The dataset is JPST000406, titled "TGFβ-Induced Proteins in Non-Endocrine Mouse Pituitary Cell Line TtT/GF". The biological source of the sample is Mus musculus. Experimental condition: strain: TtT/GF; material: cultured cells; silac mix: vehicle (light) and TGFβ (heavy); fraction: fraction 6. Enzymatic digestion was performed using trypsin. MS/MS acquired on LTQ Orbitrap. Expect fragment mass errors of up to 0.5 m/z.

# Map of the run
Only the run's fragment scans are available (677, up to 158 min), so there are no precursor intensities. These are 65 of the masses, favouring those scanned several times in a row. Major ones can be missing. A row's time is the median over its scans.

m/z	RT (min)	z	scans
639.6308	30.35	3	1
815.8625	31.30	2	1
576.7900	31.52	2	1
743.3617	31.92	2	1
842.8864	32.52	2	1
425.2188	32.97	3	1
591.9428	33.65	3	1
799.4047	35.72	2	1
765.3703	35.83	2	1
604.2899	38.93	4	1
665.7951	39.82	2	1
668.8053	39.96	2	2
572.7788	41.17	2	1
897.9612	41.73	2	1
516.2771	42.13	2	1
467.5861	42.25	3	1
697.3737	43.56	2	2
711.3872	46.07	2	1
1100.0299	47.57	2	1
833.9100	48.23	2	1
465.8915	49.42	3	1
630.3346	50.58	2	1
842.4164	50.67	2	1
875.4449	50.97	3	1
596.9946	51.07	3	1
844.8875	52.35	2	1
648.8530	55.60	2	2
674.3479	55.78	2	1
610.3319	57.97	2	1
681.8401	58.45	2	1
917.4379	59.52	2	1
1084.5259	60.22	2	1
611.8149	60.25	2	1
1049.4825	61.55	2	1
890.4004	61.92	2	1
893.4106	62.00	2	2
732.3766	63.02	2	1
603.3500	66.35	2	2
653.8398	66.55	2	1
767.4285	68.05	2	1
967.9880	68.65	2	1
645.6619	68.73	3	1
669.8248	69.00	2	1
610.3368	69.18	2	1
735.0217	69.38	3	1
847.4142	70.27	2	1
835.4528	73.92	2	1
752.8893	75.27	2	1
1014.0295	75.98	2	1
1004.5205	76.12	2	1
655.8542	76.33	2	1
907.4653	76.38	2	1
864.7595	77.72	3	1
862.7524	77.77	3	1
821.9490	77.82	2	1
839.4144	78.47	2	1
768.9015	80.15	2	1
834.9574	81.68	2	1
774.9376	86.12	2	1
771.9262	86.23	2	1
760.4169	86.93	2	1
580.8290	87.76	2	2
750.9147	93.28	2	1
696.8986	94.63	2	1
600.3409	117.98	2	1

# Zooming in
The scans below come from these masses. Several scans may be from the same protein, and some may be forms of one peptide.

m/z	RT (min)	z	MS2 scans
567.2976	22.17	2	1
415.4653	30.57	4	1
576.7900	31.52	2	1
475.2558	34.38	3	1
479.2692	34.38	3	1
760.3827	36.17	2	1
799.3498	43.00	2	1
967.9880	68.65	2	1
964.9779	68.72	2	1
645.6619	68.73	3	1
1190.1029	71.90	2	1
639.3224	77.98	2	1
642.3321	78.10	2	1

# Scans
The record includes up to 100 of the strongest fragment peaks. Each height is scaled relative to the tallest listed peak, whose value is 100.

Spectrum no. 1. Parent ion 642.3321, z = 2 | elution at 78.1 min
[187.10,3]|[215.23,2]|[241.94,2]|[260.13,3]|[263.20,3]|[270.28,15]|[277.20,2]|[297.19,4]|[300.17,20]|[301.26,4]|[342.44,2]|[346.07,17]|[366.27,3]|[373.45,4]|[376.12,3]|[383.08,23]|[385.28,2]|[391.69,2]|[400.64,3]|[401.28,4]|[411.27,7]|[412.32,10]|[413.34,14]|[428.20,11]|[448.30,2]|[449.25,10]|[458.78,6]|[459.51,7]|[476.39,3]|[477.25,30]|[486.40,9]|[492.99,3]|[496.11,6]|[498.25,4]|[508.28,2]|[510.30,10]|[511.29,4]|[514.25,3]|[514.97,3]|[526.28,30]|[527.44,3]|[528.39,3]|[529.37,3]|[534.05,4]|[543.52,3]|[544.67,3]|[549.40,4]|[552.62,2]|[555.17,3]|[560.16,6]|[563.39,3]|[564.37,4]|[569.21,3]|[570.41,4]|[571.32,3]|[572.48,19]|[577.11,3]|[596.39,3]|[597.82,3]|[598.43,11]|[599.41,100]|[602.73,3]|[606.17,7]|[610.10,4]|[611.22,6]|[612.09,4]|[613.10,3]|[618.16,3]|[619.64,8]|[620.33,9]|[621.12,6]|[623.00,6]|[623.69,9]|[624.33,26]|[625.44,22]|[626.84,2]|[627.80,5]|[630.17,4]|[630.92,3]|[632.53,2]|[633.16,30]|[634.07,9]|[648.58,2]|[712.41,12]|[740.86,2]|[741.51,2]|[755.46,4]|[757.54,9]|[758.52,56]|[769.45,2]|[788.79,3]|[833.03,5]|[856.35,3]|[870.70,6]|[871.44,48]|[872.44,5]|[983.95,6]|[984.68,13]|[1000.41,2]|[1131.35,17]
What it could be:
  DALLLWC[Carbamidomethyl]QMK[Label:13C(6)] (high)
Source protein: Spectrin beta chain, non-erythrocytic 1 (Sptbn1, Q62261) (or a close relative)
Peaks accounted for: b2 at 187.10, b3 at 300.17, a4 at 385.28, y3 at 412.32, b4 at 413.34, b5-H2O at 508.28, b5 at 526.28, b5 isotope at 527.44, y4 at 572.48, precursor-H2O 2+ at 633.16, b6 at 712.41, y5 at 758.52, y6 at 871.44, y7 at 984.68, b8 at 1000.41, b9 at 1131.35

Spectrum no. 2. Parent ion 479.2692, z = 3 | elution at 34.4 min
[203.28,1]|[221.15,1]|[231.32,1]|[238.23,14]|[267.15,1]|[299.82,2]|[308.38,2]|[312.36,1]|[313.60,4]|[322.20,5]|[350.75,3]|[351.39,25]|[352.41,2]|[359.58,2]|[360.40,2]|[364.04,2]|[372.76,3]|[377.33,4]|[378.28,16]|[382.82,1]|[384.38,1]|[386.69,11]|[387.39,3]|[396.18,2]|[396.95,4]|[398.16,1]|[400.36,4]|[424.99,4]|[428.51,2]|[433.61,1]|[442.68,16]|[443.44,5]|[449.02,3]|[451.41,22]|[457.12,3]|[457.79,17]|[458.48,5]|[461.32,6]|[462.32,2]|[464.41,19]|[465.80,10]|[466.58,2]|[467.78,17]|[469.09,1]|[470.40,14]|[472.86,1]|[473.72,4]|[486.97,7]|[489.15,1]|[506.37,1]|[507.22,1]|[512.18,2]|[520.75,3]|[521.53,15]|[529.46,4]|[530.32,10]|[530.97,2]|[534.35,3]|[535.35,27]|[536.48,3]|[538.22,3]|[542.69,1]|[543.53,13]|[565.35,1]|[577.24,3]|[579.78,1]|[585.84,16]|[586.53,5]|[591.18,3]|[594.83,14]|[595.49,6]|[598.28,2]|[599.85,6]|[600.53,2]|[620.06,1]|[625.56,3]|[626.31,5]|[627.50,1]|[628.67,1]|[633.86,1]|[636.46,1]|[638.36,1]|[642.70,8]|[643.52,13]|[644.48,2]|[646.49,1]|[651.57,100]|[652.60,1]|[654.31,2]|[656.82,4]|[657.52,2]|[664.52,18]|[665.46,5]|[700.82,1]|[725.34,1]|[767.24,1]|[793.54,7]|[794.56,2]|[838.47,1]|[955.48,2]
What it could be:
  K[Label:13C(6)]LEEHEEALLGR[Label:13C(6)] (high)
Source protein: Golgb1 protein (Golgb1, B2RWW2)
Peaks accounted for: y2 at 238.23, y3 at 351.39, y3 isotope at 352.41, b3 at 377.33, b6 2+ at 386.69, b7 2+ at 451.41, y4 at 464.41, y8 2+ at 465.80, b8 2+ at 486.97, y9-H2O 2+ at 521.53, y9 2+ at 530.32, y5 at 535.35, y5 isotope at 536.48, b9 2+ at 543.53, y10-H2O 2+ at 585.84, y10 2+ at 594.83, b10 2+ at 599.85, b5 at 643.52, b5 isotope at 644.48, y11 2+ at 651.57, y6 at 664.52, y6 isotope at 665.46, y7 at 793.54, y7 isotope at 794.56

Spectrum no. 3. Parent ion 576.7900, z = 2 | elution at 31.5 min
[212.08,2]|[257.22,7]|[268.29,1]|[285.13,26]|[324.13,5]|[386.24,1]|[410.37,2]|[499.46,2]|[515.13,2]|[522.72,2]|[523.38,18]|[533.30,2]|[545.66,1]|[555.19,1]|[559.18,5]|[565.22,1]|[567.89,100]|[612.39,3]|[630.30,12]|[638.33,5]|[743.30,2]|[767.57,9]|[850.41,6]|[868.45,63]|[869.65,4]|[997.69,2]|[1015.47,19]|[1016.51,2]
What it could be:
  HFTEDIQTR[Label:13C(6)] (high)
Source protein: SRSF protein kinase 1 (Srpk1, O70551) (or a close relative)
Peaks accounted for: a2 at 257.22, b2 at 285.13, y8-H2O 2+ at 499.46, b4 at 515.13, y4 at 523.38, precursor-H2O 2+ at 567.89, b5-H2O at 612.39, b5 at 630.30, y5 at 638.33, b6 at 743.30, y6 at 767.57, y7-H2O at 850.41, y7 at 868.45, y8 at 1015.47, y8 isotope at 1016.51

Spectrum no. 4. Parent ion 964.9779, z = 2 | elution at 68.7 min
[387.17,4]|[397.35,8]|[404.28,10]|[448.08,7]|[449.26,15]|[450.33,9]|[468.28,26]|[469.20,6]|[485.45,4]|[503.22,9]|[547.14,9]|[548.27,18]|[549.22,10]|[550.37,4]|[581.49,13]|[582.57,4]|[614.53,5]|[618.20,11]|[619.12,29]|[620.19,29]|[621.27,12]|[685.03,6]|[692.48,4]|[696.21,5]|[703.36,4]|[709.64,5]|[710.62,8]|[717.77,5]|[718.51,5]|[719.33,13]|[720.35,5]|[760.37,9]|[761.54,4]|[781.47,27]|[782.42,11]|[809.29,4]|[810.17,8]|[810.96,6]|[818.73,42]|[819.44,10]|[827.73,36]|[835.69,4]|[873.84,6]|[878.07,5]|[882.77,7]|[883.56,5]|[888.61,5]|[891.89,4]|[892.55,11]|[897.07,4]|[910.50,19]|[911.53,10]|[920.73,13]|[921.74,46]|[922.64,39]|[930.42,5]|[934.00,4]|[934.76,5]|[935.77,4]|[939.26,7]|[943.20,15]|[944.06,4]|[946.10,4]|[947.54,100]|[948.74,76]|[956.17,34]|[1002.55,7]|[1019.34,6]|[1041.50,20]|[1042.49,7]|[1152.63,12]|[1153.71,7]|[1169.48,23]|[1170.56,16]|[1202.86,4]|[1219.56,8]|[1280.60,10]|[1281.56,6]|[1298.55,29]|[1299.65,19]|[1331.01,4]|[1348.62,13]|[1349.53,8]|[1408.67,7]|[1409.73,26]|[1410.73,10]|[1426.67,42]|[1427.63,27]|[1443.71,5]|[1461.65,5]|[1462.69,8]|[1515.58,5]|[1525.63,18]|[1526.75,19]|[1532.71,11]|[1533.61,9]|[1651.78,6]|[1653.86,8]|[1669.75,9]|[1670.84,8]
What it could be:
  FQQVQEQMEAEIAHLK (high)
Source protein: Kinectin 1 (Ktn1, F8VQC7)
Peaks accounted for: b3-NH3 at 387.17, y3 at 397.35, b3 at 404.28, y4 at 468.28, y4 isotope at 469.20, b4 at 503.22, y5 at 581.49, y5 isotope at 582.57, b6 at 760.37, b6 isotope at 761.54, y7 at 781.47, y7 isotope at 782.42, y14 2+ at 827.73, y8 at 910.50, y8 isotope at 911.53, precursor-H2O 2+ at 956.17, b8-NH3 at 1002.55, b8 at 1019.34, y9 at 1041.50, y9 isotope at 1042.49, y10-NH3 at 1152.63, y10-NH3 isotope at 1153.71, y10 at 1169.48, y10 isotope at 1170.56, b10 at 1219.56, y11-H2O at 1280.60, y11 at 1298.55, y11 isotope at 1299.65, b11 at 1348.62, b11 isotope at 1349.53, y12-H2O at 1408.67, y12-NH3 at 1409.73, y12-NH3 isotope at 1410.73, y12 at 1426.67, y12 isotope at 1427.63, b12-H2O at 1443.71, b12 at 1461.65, b13-NH3 at 1515.58, y13 at 1525.63, y13 isotope at 1526.75, b13 at 1532.71, b13 isotope at 1533.61, b14-H2O at 1651.78, y14 at 1653.86, b14 at 1669.75, b14 isotope at 1670.84

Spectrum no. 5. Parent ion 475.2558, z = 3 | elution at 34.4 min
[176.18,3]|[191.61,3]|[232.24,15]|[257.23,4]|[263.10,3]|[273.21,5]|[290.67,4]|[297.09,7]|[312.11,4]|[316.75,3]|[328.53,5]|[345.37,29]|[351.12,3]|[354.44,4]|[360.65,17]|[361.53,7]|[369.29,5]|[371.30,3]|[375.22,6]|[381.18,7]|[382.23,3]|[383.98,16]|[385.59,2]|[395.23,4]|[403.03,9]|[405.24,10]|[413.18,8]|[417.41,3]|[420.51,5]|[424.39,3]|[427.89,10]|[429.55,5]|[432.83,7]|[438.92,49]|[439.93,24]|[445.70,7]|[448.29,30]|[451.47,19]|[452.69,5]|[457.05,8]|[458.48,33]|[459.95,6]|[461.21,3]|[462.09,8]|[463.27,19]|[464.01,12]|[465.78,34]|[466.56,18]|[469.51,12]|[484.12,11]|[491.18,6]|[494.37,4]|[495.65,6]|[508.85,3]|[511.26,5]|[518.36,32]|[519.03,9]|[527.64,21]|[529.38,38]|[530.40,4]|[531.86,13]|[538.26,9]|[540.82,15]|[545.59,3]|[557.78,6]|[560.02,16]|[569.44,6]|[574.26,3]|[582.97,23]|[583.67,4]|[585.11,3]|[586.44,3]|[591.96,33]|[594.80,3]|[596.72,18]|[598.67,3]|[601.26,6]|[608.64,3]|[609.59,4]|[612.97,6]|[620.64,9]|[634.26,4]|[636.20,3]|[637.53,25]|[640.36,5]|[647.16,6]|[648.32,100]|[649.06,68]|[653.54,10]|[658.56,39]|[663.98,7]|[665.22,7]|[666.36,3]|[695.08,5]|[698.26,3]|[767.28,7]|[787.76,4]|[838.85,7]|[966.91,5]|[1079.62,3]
What it could be:
  KLEEHEEALLGR (high)
Source protein: Golgb1 protein (Golgb1, B2RWW2)
Peaks accounted for: y2 at 232.24, y3 at 345.37, b9 3+ at 360.65, b3 at 371.30, b6 2+ at 383.98, b7 2+ at 448.29, y4 at 458.48, precursor-H2O 3+ at 469.51, b8 2+ at 484.12, y9-H2O 2+ at 518.36, y9 2+ at 527.64, y5 at 529.38, y5 isotope at 530.40, y10-H2O 2+ at 582.97, y10 2+ at 591.96, b5 at 637.53, y11 2+ at 648.32, y6 at 658.56, b9 at 1079.62

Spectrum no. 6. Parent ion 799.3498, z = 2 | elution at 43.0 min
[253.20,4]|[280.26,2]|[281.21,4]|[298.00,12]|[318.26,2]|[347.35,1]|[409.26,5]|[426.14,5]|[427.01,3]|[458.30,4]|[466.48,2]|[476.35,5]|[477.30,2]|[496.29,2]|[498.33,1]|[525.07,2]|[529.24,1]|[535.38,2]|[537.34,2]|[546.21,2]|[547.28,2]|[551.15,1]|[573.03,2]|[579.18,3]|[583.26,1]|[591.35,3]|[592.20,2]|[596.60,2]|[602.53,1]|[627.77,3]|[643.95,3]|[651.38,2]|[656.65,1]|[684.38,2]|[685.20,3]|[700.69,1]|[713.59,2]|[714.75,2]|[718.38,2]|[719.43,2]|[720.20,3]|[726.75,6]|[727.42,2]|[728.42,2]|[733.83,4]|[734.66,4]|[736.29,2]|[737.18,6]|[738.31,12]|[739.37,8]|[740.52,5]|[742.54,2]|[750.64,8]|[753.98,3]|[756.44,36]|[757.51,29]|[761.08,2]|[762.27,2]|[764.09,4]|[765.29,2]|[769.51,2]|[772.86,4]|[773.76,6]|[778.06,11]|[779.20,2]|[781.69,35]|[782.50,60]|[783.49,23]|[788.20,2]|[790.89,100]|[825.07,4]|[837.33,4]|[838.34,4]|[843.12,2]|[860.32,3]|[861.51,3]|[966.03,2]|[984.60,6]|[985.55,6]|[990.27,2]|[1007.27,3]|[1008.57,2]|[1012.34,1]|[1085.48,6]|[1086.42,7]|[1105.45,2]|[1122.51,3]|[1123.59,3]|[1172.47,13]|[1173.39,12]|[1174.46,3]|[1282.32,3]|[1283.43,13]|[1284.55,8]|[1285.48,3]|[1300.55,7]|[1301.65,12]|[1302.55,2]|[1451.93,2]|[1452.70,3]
What it could be:
  C[Carbamidomethyl]HQSTFVFDEAEK (high)
Source protein: Torsin-3A (Tor3a, Q9ER38)
Peaks accounted for: b2 at 298.00, b3 at 426.14, y5 at 591.35, y6-H2O at 720.20, y6 at 738.31, y7 at 837.33, b7 at 860.32, b8 at 1007.27, y9 at 1085.48, b9-NH3 at 1105.45, b9 at 1122.51, y10 at 1172.47, y10 isotope at 1173.39, y11 at 1300.55

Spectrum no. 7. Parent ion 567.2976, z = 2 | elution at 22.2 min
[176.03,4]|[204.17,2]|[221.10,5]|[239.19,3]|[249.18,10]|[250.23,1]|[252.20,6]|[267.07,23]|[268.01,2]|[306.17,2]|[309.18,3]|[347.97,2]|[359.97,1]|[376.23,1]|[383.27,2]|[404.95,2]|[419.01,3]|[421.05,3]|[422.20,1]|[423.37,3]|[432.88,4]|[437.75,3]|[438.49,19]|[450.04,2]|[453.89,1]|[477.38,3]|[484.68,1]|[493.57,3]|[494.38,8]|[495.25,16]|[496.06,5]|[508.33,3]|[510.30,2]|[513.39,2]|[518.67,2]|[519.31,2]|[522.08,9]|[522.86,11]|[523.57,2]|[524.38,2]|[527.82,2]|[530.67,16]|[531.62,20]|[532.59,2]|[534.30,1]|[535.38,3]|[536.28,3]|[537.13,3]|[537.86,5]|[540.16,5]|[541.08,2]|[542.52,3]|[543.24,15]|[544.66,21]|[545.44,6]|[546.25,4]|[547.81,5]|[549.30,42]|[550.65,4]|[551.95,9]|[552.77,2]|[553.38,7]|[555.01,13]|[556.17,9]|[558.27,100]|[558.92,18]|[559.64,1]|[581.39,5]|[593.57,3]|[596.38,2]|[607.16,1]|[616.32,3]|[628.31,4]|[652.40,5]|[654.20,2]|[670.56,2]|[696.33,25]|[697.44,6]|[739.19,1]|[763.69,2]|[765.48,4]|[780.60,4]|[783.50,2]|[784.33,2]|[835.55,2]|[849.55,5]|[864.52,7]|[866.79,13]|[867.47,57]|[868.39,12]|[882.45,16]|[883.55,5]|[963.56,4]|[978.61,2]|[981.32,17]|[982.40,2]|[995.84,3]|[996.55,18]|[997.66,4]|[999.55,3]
What it could be:
  HESQVDSVVK[Label:13C(6)] (high)
Source protein: Receptor expression-enhancing protein 5 (Reep5, Q60870)
Peaks accounted for: a2 at 239.19, b2-H2O at 249.18, y2 at 252.20, b2 at 267.07, y4 at 438.49, y5-H2O at 535.38, y5 at 553.38, precursor-H2O 2+ at 558.27, b5 at 581.39, y6 at 652.40, b6 at 696.33, b6 isotope at 697.44, b7 at 783.50, y8-H2O at 849.55, y8 at 867.47, y8 isotope at 868.39, b8 at 882.45, b8 isotope at 883.55, b9-H2O at 963.56, y9-H2O at 978.61, y9 at 996.55, y9 isotope at 997.66

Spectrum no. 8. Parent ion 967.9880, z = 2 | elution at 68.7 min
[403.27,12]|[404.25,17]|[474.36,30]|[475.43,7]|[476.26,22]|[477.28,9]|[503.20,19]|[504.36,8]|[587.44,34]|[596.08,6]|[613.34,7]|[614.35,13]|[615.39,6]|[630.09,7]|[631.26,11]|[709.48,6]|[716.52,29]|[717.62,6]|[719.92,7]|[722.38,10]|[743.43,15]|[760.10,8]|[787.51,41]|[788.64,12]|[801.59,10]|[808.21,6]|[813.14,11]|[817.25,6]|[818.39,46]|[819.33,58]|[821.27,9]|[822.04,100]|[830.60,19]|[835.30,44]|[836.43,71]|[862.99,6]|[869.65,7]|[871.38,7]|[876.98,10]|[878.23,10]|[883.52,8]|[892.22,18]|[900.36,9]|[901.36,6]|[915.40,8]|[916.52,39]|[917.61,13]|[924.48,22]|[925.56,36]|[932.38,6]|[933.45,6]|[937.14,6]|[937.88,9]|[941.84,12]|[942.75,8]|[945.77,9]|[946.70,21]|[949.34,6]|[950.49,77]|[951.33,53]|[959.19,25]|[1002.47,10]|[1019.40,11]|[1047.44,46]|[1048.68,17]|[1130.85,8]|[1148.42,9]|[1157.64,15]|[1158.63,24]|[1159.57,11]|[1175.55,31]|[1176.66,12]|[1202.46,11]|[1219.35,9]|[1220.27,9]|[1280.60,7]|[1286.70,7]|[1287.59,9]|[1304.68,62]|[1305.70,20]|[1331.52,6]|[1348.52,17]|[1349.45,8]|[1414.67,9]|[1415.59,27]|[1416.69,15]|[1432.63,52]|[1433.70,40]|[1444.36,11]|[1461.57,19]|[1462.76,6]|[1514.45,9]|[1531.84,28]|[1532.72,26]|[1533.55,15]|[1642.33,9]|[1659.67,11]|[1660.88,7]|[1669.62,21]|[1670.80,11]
Against scan 4, this peptide measures about 6.02 Da heavier. Shared peaks include scan 4's b3, b4, b8, b11 and b12. Moved by the same mass: that scan's y3 to 403.27, y4 to 474.36, y5 to 587.44, y7 to 787.51, y8 to 916.52.
What it could be:
  FQQVQEQMEAEIAHLK[Label:13C(6)] (high)
Source protein: Kinectin 1 (Ktn1, F8VQC7)
Peaks accounted for: y3 at 403.27, b3 at 404.25, y4 at 474.36, b4 at 503.20, b4 isotope at 504.36, y5 at 587.44, b5-H2O at 613.34, b5-NH3 at 614.35, b5-NH3 isotope at 615.39, b5 at 631.26, y6 at 716.52, y6 isotope at 717.62, b6-NH3 at 743.43, y7 at 787.51, y7 isotope at 788.64, y14 2+ at 830.60, b7-NH3 at 871.38, y8 at 916.52, y8 isotope at 917.61, precursor-H2O 2+ at 959.19, b8-NH3 at 1002.47, b8 at 1019.40, y9 at 1047.44, b9 at 1148.42, y10-H2O at 1157.64, y10-NH3 at 1158.63, y10-NH3 isotope at 1159.57, y10 at 1175.55, y10 isotope at 1176.66, b10-NH3 at 1202.46, y11-H2O at 1286.70, y11 at 1304.68, y11 isotope at 1305.70, b11-NH3 at 1331.52, b11 at 1348.52, b11 isotope at 1349.45, y12 at 1432.63, y12 isotope at 1433.70, b12 at 1461.57, b12 isotope at 1462.76, y13 at 1531.84

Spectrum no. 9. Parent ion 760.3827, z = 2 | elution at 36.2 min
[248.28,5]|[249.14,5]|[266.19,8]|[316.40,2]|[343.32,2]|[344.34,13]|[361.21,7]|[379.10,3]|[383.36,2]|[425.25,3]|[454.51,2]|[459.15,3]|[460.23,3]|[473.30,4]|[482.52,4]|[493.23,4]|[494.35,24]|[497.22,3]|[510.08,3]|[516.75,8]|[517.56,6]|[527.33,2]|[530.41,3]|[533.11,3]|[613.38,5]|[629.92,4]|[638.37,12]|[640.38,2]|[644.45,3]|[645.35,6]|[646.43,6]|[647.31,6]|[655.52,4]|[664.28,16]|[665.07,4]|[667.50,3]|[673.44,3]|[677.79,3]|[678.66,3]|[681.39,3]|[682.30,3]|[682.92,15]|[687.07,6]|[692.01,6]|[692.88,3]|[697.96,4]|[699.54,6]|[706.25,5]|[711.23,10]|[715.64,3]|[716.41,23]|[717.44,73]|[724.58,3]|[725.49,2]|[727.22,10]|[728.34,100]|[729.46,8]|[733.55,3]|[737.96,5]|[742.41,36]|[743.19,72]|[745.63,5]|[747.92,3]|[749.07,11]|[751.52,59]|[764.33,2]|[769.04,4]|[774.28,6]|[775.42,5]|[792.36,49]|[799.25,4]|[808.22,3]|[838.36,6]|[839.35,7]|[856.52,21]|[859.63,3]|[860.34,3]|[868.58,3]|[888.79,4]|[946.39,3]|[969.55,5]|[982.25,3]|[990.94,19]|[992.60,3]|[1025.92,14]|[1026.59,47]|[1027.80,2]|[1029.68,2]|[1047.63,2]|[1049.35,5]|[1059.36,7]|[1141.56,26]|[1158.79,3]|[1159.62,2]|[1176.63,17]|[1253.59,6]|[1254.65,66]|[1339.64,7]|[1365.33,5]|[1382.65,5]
What it could be:
  HQLDGLQPGTEYR[Label:13C(6)] (high)
Source protein: Collagen alpha-1(VII) chain (Col7a1, Q63870)
Peaks accounted for: b2-H2O at 248.28, b2 at 266.19, y2 at 344.34, b3-H2O at 361.21, y3 at 473.30, b4 at 494.35, y5-H2O at 613.38, b6-NH3 at 647.31, b6 at 664.28, y12-H2O 2+ at 682.92, y6 at 728.34, y6 isotope at 729.46, precursor-H2O 2+ at 751.52, b7 at 792.36, y7 at 856.52, b9 at 946.39, y8 at 969.55, y9 at 1026.59, b10-H2O at 1029.68, b10 at 1047.63, y10 at 1141.56, b11 at 1176.63, y11 at 1254.65, b12 at 1339.64

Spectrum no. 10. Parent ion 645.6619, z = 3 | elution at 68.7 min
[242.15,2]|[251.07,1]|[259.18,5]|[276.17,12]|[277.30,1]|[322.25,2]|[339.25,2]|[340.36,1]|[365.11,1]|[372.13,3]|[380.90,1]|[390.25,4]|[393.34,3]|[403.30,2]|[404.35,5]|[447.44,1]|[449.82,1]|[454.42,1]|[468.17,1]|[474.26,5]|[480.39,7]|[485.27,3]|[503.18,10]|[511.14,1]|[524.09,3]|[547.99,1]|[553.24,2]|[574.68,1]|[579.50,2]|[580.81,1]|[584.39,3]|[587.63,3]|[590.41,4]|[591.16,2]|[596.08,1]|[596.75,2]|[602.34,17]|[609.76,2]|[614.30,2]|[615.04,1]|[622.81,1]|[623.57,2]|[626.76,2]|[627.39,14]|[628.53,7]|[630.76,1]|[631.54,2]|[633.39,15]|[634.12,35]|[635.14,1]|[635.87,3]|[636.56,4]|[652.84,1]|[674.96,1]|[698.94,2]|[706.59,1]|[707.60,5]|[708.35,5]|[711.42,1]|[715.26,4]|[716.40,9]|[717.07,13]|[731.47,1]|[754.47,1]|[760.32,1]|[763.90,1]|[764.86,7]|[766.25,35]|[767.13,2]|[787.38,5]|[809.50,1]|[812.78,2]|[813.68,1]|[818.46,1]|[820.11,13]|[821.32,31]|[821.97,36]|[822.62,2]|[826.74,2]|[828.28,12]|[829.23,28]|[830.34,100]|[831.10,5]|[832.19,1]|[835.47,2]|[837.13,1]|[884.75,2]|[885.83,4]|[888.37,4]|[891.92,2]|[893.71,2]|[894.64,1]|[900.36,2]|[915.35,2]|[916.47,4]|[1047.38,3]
Same neutral mass as scan 8, at another charge and at about the same time. Shared peaks include scan 8's b4, y3, y4, y6, y7, y8, y9 and y14 2+.
What it could be:
  FQQVQEQMEAEIAHLK[Label:13C(6)] (high)
Source protein: Kinectin 1 (Ktn1, F8VQC7)
Peaks accounted for: b2 at 276.17, y3 at 403.30, b3 at 404.35, y4 at 474.26, b4-H2O at 485.27, b4 at 503.18, b5-NH3 at 614.30, y6 at 716.40, y12 2+ at 717.07, y13 2+ at 766.25, y7 at 787.38, y14-H2O 2+ at 821.32, y14 2+ at 830.34, b7 at 888.37, b15 2+ at 891.92, y8 at 916.47, y9 at 1047.38

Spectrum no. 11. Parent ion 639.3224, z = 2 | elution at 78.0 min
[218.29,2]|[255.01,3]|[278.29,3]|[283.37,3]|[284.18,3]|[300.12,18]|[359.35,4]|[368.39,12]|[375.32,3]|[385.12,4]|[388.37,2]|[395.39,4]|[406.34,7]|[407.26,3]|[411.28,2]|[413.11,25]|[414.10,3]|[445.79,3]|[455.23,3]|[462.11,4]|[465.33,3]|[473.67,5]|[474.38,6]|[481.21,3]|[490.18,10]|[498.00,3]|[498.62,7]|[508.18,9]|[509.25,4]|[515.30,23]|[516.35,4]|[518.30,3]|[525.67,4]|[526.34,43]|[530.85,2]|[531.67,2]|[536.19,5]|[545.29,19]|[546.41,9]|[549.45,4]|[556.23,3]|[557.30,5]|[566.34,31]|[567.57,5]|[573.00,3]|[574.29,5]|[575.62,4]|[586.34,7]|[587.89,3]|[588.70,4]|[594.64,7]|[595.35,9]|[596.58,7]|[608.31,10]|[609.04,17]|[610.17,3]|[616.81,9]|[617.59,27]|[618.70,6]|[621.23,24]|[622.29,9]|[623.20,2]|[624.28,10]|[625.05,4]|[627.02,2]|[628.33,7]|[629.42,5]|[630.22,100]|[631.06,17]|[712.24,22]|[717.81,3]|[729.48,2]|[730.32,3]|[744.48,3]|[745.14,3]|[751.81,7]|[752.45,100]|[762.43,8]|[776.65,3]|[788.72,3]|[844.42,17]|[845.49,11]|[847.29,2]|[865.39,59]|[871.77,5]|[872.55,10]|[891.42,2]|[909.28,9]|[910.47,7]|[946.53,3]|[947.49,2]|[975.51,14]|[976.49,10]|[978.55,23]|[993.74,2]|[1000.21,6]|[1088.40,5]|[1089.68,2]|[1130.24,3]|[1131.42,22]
Compared with scan 1, the neutral mass is about 6.02 Da lighter. Shared peaks include scan 1's b3, b4, b5, b6 and b9. Shifted by that mass: scan 1's y3 to 406.34, y4 to 566.34, y5 to 752.45, y6 to 865.39, y7 to 978.55.
What it could be:
  DALLLWC[Carbamidomethyl]QMK (high)
Source protein: Spectrin beta chain, non-erythrocytic 1 (Sptbn1, Q62261) (or a close relative)
Peaks accounted for: y2 at 278.29, b3 at 300.12, y3 at 406.34, b4 at 413.11, b4 isotope at 414.10, b5-H2O at 508.18, b5-H2O isotope at 509.25, b5 at 526.34, y4 at 566.34, precursor-H2O 2+ at 630.22, b6 at 712.24, y5 at 752.45, a7 at 844.42, y6 at 865.39, b7 at 872.55, y7 at 978.55, b9 at 1131.42

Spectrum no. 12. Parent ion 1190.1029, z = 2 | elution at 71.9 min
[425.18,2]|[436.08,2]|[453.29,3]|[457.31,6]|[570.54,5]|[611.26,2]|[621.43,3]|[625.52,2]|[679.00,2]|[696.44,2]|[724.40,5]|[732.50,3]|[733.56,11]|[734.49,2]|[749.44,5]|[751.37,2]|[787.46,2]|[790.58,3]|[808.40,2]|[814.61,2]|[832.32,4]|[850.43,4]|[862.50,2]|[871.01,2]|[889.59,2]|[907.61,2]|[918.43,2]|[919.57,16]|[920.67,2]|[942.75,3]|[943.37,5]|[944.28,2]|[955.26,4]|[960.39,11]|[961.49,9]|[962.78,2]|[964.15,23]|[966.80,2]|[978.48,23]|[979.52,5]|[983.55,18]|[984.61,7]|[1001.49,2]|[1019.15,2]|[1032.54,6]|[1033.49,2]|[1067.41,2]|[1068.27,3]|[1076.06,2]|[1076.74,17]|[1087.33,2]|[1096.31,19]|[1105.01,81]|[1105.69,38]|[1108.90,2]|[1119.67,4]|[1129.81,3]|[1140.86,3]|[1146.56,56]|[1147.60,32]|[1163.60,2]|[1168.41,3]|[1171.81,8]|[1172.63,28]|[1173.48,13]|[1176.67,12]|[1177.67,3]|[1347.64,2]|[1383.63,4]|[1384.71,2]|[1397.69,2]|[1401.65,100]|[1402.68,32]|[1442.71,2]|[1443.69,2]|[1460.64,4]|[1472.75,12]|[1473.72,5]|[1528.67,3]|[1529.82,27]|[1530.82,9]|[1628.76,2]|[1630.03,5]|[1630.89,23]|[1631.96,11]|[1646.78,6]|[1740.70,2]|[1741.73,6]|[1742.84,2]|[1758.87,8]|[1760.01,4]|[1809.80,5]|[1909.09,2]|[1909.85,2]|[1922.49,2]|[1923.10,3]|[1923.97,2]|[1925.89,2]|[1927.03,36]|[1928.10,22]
What it could be:
  VAGPQPAQTGAPQGSLGEYLFER[Label:13C(6)] (high)
Source protein: Ferritin light chain 1 (Ftl1, P29391)
Peaks accounted for: a5 at 425.18, b5 at 453.29, y3 at 457.31, y4 at 570.54, b7 at 621.43, b8-NH3 at 732.50, y5 at 733.56, y5 isotope at 734.49, b8 at 749.44, b9 at 850.43, y6 at 862.50, y7 at 919.57, y7 isotope at 920.67, b11-H2O at 960.39, y18 2+ at 964.15, b11 at 978.48, b11 isotope at 979.52, y8 at 1032.54, y8 isotope at 1033.49, y20 2+ at 1076.74, y21-H2O 2+ at 1096.31, y21 2+ at 1105.01, y9 at 1119.67, y22 2+ at 1140.86, y10 at 1176.67, y10 isotope at 1177.67, b15 at 1347.64, y12-H2O at 1383.63, y12 at 1401.65, y12 isotope at 1402.68, b16-H2O at 1442.71, b16 at 1460.64, y13 at 1472.75, y13 isotope at 1473.72, y14 at 1529.82, y14 isotope at 1530.82, b18-H2O at 1628.76, y15 at 1630.89, y15 isotope at 1631.96, b18 at 1646.78, y16 at 1758.87, y16 isotope at 1760.01, b19 at 1809.80, b20 at 1923.10, b20 isotope at 1923.97, y18 at 1927.03, y18 isotope at 1928.10

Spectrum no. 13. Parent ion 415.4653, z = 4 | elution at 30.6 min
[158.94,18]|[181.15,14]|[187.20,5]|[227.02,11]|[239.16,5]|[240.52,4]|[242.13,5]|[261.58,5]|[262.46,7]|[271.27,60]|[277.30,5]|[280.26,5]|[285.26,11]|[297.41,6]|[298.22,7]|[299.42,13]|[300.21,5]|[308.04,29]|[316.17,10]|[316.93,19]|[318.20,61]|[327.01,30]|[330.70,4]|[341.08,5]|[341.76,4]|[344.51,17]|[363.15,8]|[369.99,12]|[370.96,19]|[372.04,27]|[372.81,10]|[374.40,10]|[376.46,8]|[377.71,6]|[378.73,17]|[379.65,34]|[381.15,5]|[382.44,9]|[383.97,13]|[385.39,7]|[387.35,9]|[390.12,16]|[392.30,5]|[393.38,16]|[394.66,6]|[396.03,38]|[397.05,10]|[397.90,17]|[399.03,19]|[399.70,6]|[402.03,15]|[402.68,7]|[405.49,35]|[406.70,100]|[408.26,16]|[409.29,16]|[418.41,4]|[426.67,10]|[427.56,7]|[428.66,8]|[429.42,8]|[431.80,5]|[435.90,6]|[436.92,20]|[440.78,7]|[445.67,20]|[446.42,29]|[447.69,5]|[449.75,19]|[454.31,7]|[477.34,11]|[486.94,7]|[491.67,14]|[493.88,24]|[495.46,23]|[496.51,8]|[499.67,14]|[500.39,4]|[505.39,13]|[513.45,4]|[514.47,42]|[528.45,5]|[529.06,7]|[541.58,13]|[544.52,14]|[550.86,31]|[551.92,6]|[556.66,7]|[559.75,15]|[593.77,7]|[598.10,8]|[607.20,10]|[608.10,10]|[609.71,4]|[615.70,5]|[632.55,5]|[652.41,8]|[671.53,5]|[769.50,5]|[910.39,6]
What it could be:
  R[Label:13C(6)]K[Label:13C(6)]EDEVEEWQHR[Label:13C(6)] (high)
Source protein: Ezrin (Ezr, P26040)
Peaks accounted for: imm W at 158.94, y1 at 181.15, b4 2+ at 271.27, b2-NH3 at 280.26, y2 at 318.20, b6 2+ at 385.39, b9 3+ at 405.49, b3-H2O at 408.26, y6 2+ at 445.67, b7 2+ at 449.75, y7 2+ at 495.46, b8 2+ at 514.47, y8-H2O 2+ at 550.86, y8 2+ at 559.75, b9 2+ at 607.20, b10 2+ at 671.53, b6 at 769.50

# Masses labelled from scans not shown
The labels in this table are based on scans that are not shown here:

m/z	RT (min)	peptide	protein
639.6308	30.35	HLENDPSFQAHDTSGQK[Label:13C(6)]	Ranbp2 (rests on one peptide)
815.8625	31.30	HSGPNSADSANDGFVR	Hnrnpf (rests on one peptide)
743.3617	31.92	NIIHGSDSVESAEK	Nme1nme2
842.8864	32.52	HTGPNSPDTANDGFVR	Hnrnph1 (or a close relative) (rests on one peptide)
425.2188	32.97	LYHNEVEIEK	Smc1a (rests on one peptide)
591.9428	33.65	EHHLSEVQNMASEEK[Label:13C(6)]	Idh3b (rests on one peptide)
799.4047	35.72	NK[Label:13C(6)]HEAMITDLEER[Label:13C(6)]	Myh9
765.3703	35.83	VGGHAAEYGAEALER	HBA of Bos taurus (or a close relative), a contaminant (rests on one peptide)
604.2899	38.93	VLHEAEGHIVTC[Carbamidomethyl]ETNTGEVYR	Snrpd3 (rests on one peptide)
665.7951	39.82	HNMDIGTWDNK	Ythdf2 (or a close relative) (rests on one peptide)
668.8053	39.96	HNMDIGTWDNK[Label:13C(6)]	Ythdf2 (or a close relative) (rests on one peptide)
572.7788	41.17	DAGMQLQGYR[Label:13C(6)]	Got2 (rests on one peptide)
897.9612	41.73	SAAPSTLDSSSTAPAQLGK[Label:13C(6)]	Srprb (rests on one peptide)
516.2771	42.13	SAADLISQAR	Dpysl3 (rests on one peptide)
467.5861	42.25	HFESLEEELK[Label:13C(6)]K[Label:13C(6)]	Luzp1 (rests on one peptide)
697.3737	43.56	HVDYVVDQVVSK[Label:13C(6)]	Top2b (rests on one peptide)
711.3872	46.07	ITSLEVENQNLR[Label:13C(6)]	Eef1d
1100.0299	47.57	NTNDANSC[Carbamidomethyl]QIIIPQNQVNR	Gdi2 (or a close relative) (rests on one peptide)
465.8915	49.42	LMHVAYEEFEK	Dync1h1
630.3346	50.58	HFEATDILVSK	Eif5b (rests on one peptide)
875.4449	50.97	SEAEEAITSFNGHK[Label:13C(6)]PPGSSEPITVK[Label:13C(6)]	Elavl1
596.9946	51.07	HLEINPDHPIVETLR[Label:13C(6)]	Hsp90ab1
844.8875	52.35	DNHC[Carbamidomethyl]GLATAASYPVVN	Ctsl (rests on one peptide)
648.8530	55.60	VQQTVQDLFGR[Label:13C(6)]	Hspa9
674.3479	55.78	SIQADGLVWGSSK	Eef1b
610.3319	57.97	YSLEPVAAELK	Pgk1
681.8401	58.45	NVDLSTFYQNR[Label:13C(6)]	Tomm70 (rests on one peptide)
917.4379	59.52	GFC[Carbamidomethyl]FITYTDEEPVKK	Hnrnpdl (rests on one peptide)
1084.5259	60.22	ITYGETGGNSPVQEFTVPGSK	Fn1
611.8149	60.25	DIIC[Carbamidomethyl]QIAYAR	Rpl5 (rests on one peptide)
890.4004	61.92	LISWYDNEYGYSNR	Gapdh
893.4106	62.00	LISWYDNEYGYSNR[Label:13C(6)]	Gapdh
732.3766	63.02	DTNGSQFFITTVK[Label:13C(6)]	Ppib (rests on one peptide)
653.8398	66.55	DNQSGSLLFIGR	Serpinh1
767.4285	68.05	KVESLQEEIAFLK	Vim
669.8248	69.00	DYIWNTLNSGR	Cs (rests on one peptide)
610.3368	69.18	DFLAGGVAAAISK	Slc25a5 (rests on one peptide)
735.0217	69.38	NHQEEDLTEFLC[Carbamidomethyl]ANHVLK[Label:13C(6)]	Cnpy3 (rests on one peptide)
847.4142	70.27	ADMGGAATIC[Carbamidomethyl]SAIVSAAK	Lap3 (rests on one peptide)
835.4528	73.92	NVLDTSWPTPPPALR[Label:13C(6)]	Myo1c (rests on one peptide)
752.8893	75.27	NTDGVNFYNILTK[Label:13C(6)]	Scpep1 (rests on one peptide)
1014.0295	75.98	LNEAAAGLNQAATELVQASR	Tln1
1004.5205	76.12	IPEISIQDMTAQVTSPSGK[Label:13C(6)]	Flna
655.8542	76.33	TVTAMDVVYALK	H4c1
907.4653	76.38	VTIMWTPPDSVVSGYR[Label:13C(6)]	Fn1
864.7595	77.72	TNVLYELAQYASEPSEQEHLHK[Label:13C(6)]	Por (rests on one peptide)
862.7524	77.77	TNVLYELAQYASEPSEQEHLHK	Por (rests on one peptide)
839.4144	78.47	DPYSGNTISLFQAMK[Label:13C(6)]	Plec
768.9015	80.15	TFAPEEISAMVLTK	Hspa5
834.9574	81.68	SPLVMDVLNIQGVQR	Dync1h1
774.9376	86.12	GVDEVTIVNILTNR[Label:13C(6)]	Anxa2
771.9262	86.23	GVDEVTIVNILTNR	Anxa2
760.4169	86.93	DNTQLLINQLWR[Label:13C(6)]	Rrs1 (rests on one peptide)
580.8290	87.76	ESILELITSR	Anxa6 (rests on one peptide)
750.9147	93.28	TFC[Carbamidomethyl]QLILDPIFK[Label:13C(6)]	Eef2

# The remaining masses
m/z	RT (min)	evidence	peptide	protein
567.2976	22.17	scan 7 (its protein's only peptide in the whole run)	HESQVDSVVK[Label:13C(6)]	Reep5 (rests on one peptide)
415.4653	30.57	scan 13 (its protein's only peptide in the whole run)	R[Label:13C(6)]K[Label:13C(6)]EDEVEEWQHR[Label:13C(6)]	Ezr (rests on one peptide)
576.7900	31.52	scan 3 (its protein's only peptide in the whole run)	HFTEDIQTR[Label:13C(6)]	Srpk1 (or a close relative) (rests on one peptide)
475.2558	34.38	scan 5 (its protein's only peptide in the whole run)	KLEEHEEALLGR	Golgb1 (rests on one peptide)
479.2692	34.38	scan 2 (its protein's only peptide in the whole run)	K[Label:13C(6)]LEEHEEALLGR[Label:13C(6)]	Golgb1 (rests on one peptide)
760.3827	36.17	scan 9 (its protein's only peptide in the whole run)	HQLDGLQPGTEYR[Label:13C(6)]	Col7a1 (rests on one peptide)
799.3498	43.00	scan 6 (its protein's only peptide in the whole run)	C[Carbamidomethyl]HQSTFVFDEAEK	Tor3a (rests on one peptide)
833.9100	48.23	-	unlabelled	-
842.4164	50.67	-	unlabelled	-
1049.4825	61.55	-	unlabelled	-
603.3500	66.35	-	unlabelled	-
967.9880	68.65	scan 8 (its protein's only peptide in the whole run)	FQQVQEQMEAEIAHLK[Label:13C(6)]	Ktn1 (rests on one peptide)
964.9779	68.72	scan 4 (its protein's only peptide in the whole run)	FQQVQEQMEAEIAHLK	Ktn1 (rests on one peptide)
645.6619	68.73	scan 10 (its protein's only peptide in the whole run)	FQQVQEQMEAEIAHLK[Label:13C(6)]	Ktn1 (rests on one peptide)
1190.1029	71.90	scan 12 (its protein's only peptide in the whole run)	VAGPQPAQTGAPQGSLGEYLFER[Label:13C(6)]	Ftl1 (rests on one peptide)
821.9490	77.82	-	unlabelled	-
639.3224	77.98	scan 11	DALLLWC[Carbamidomethyl]QMK	Sptbn1 (or a close relative)
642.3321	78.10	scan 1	DALLLWC[Carbamidomethyl]QMK[Label:13C(6)]	Sptbn1 (or a close relative)
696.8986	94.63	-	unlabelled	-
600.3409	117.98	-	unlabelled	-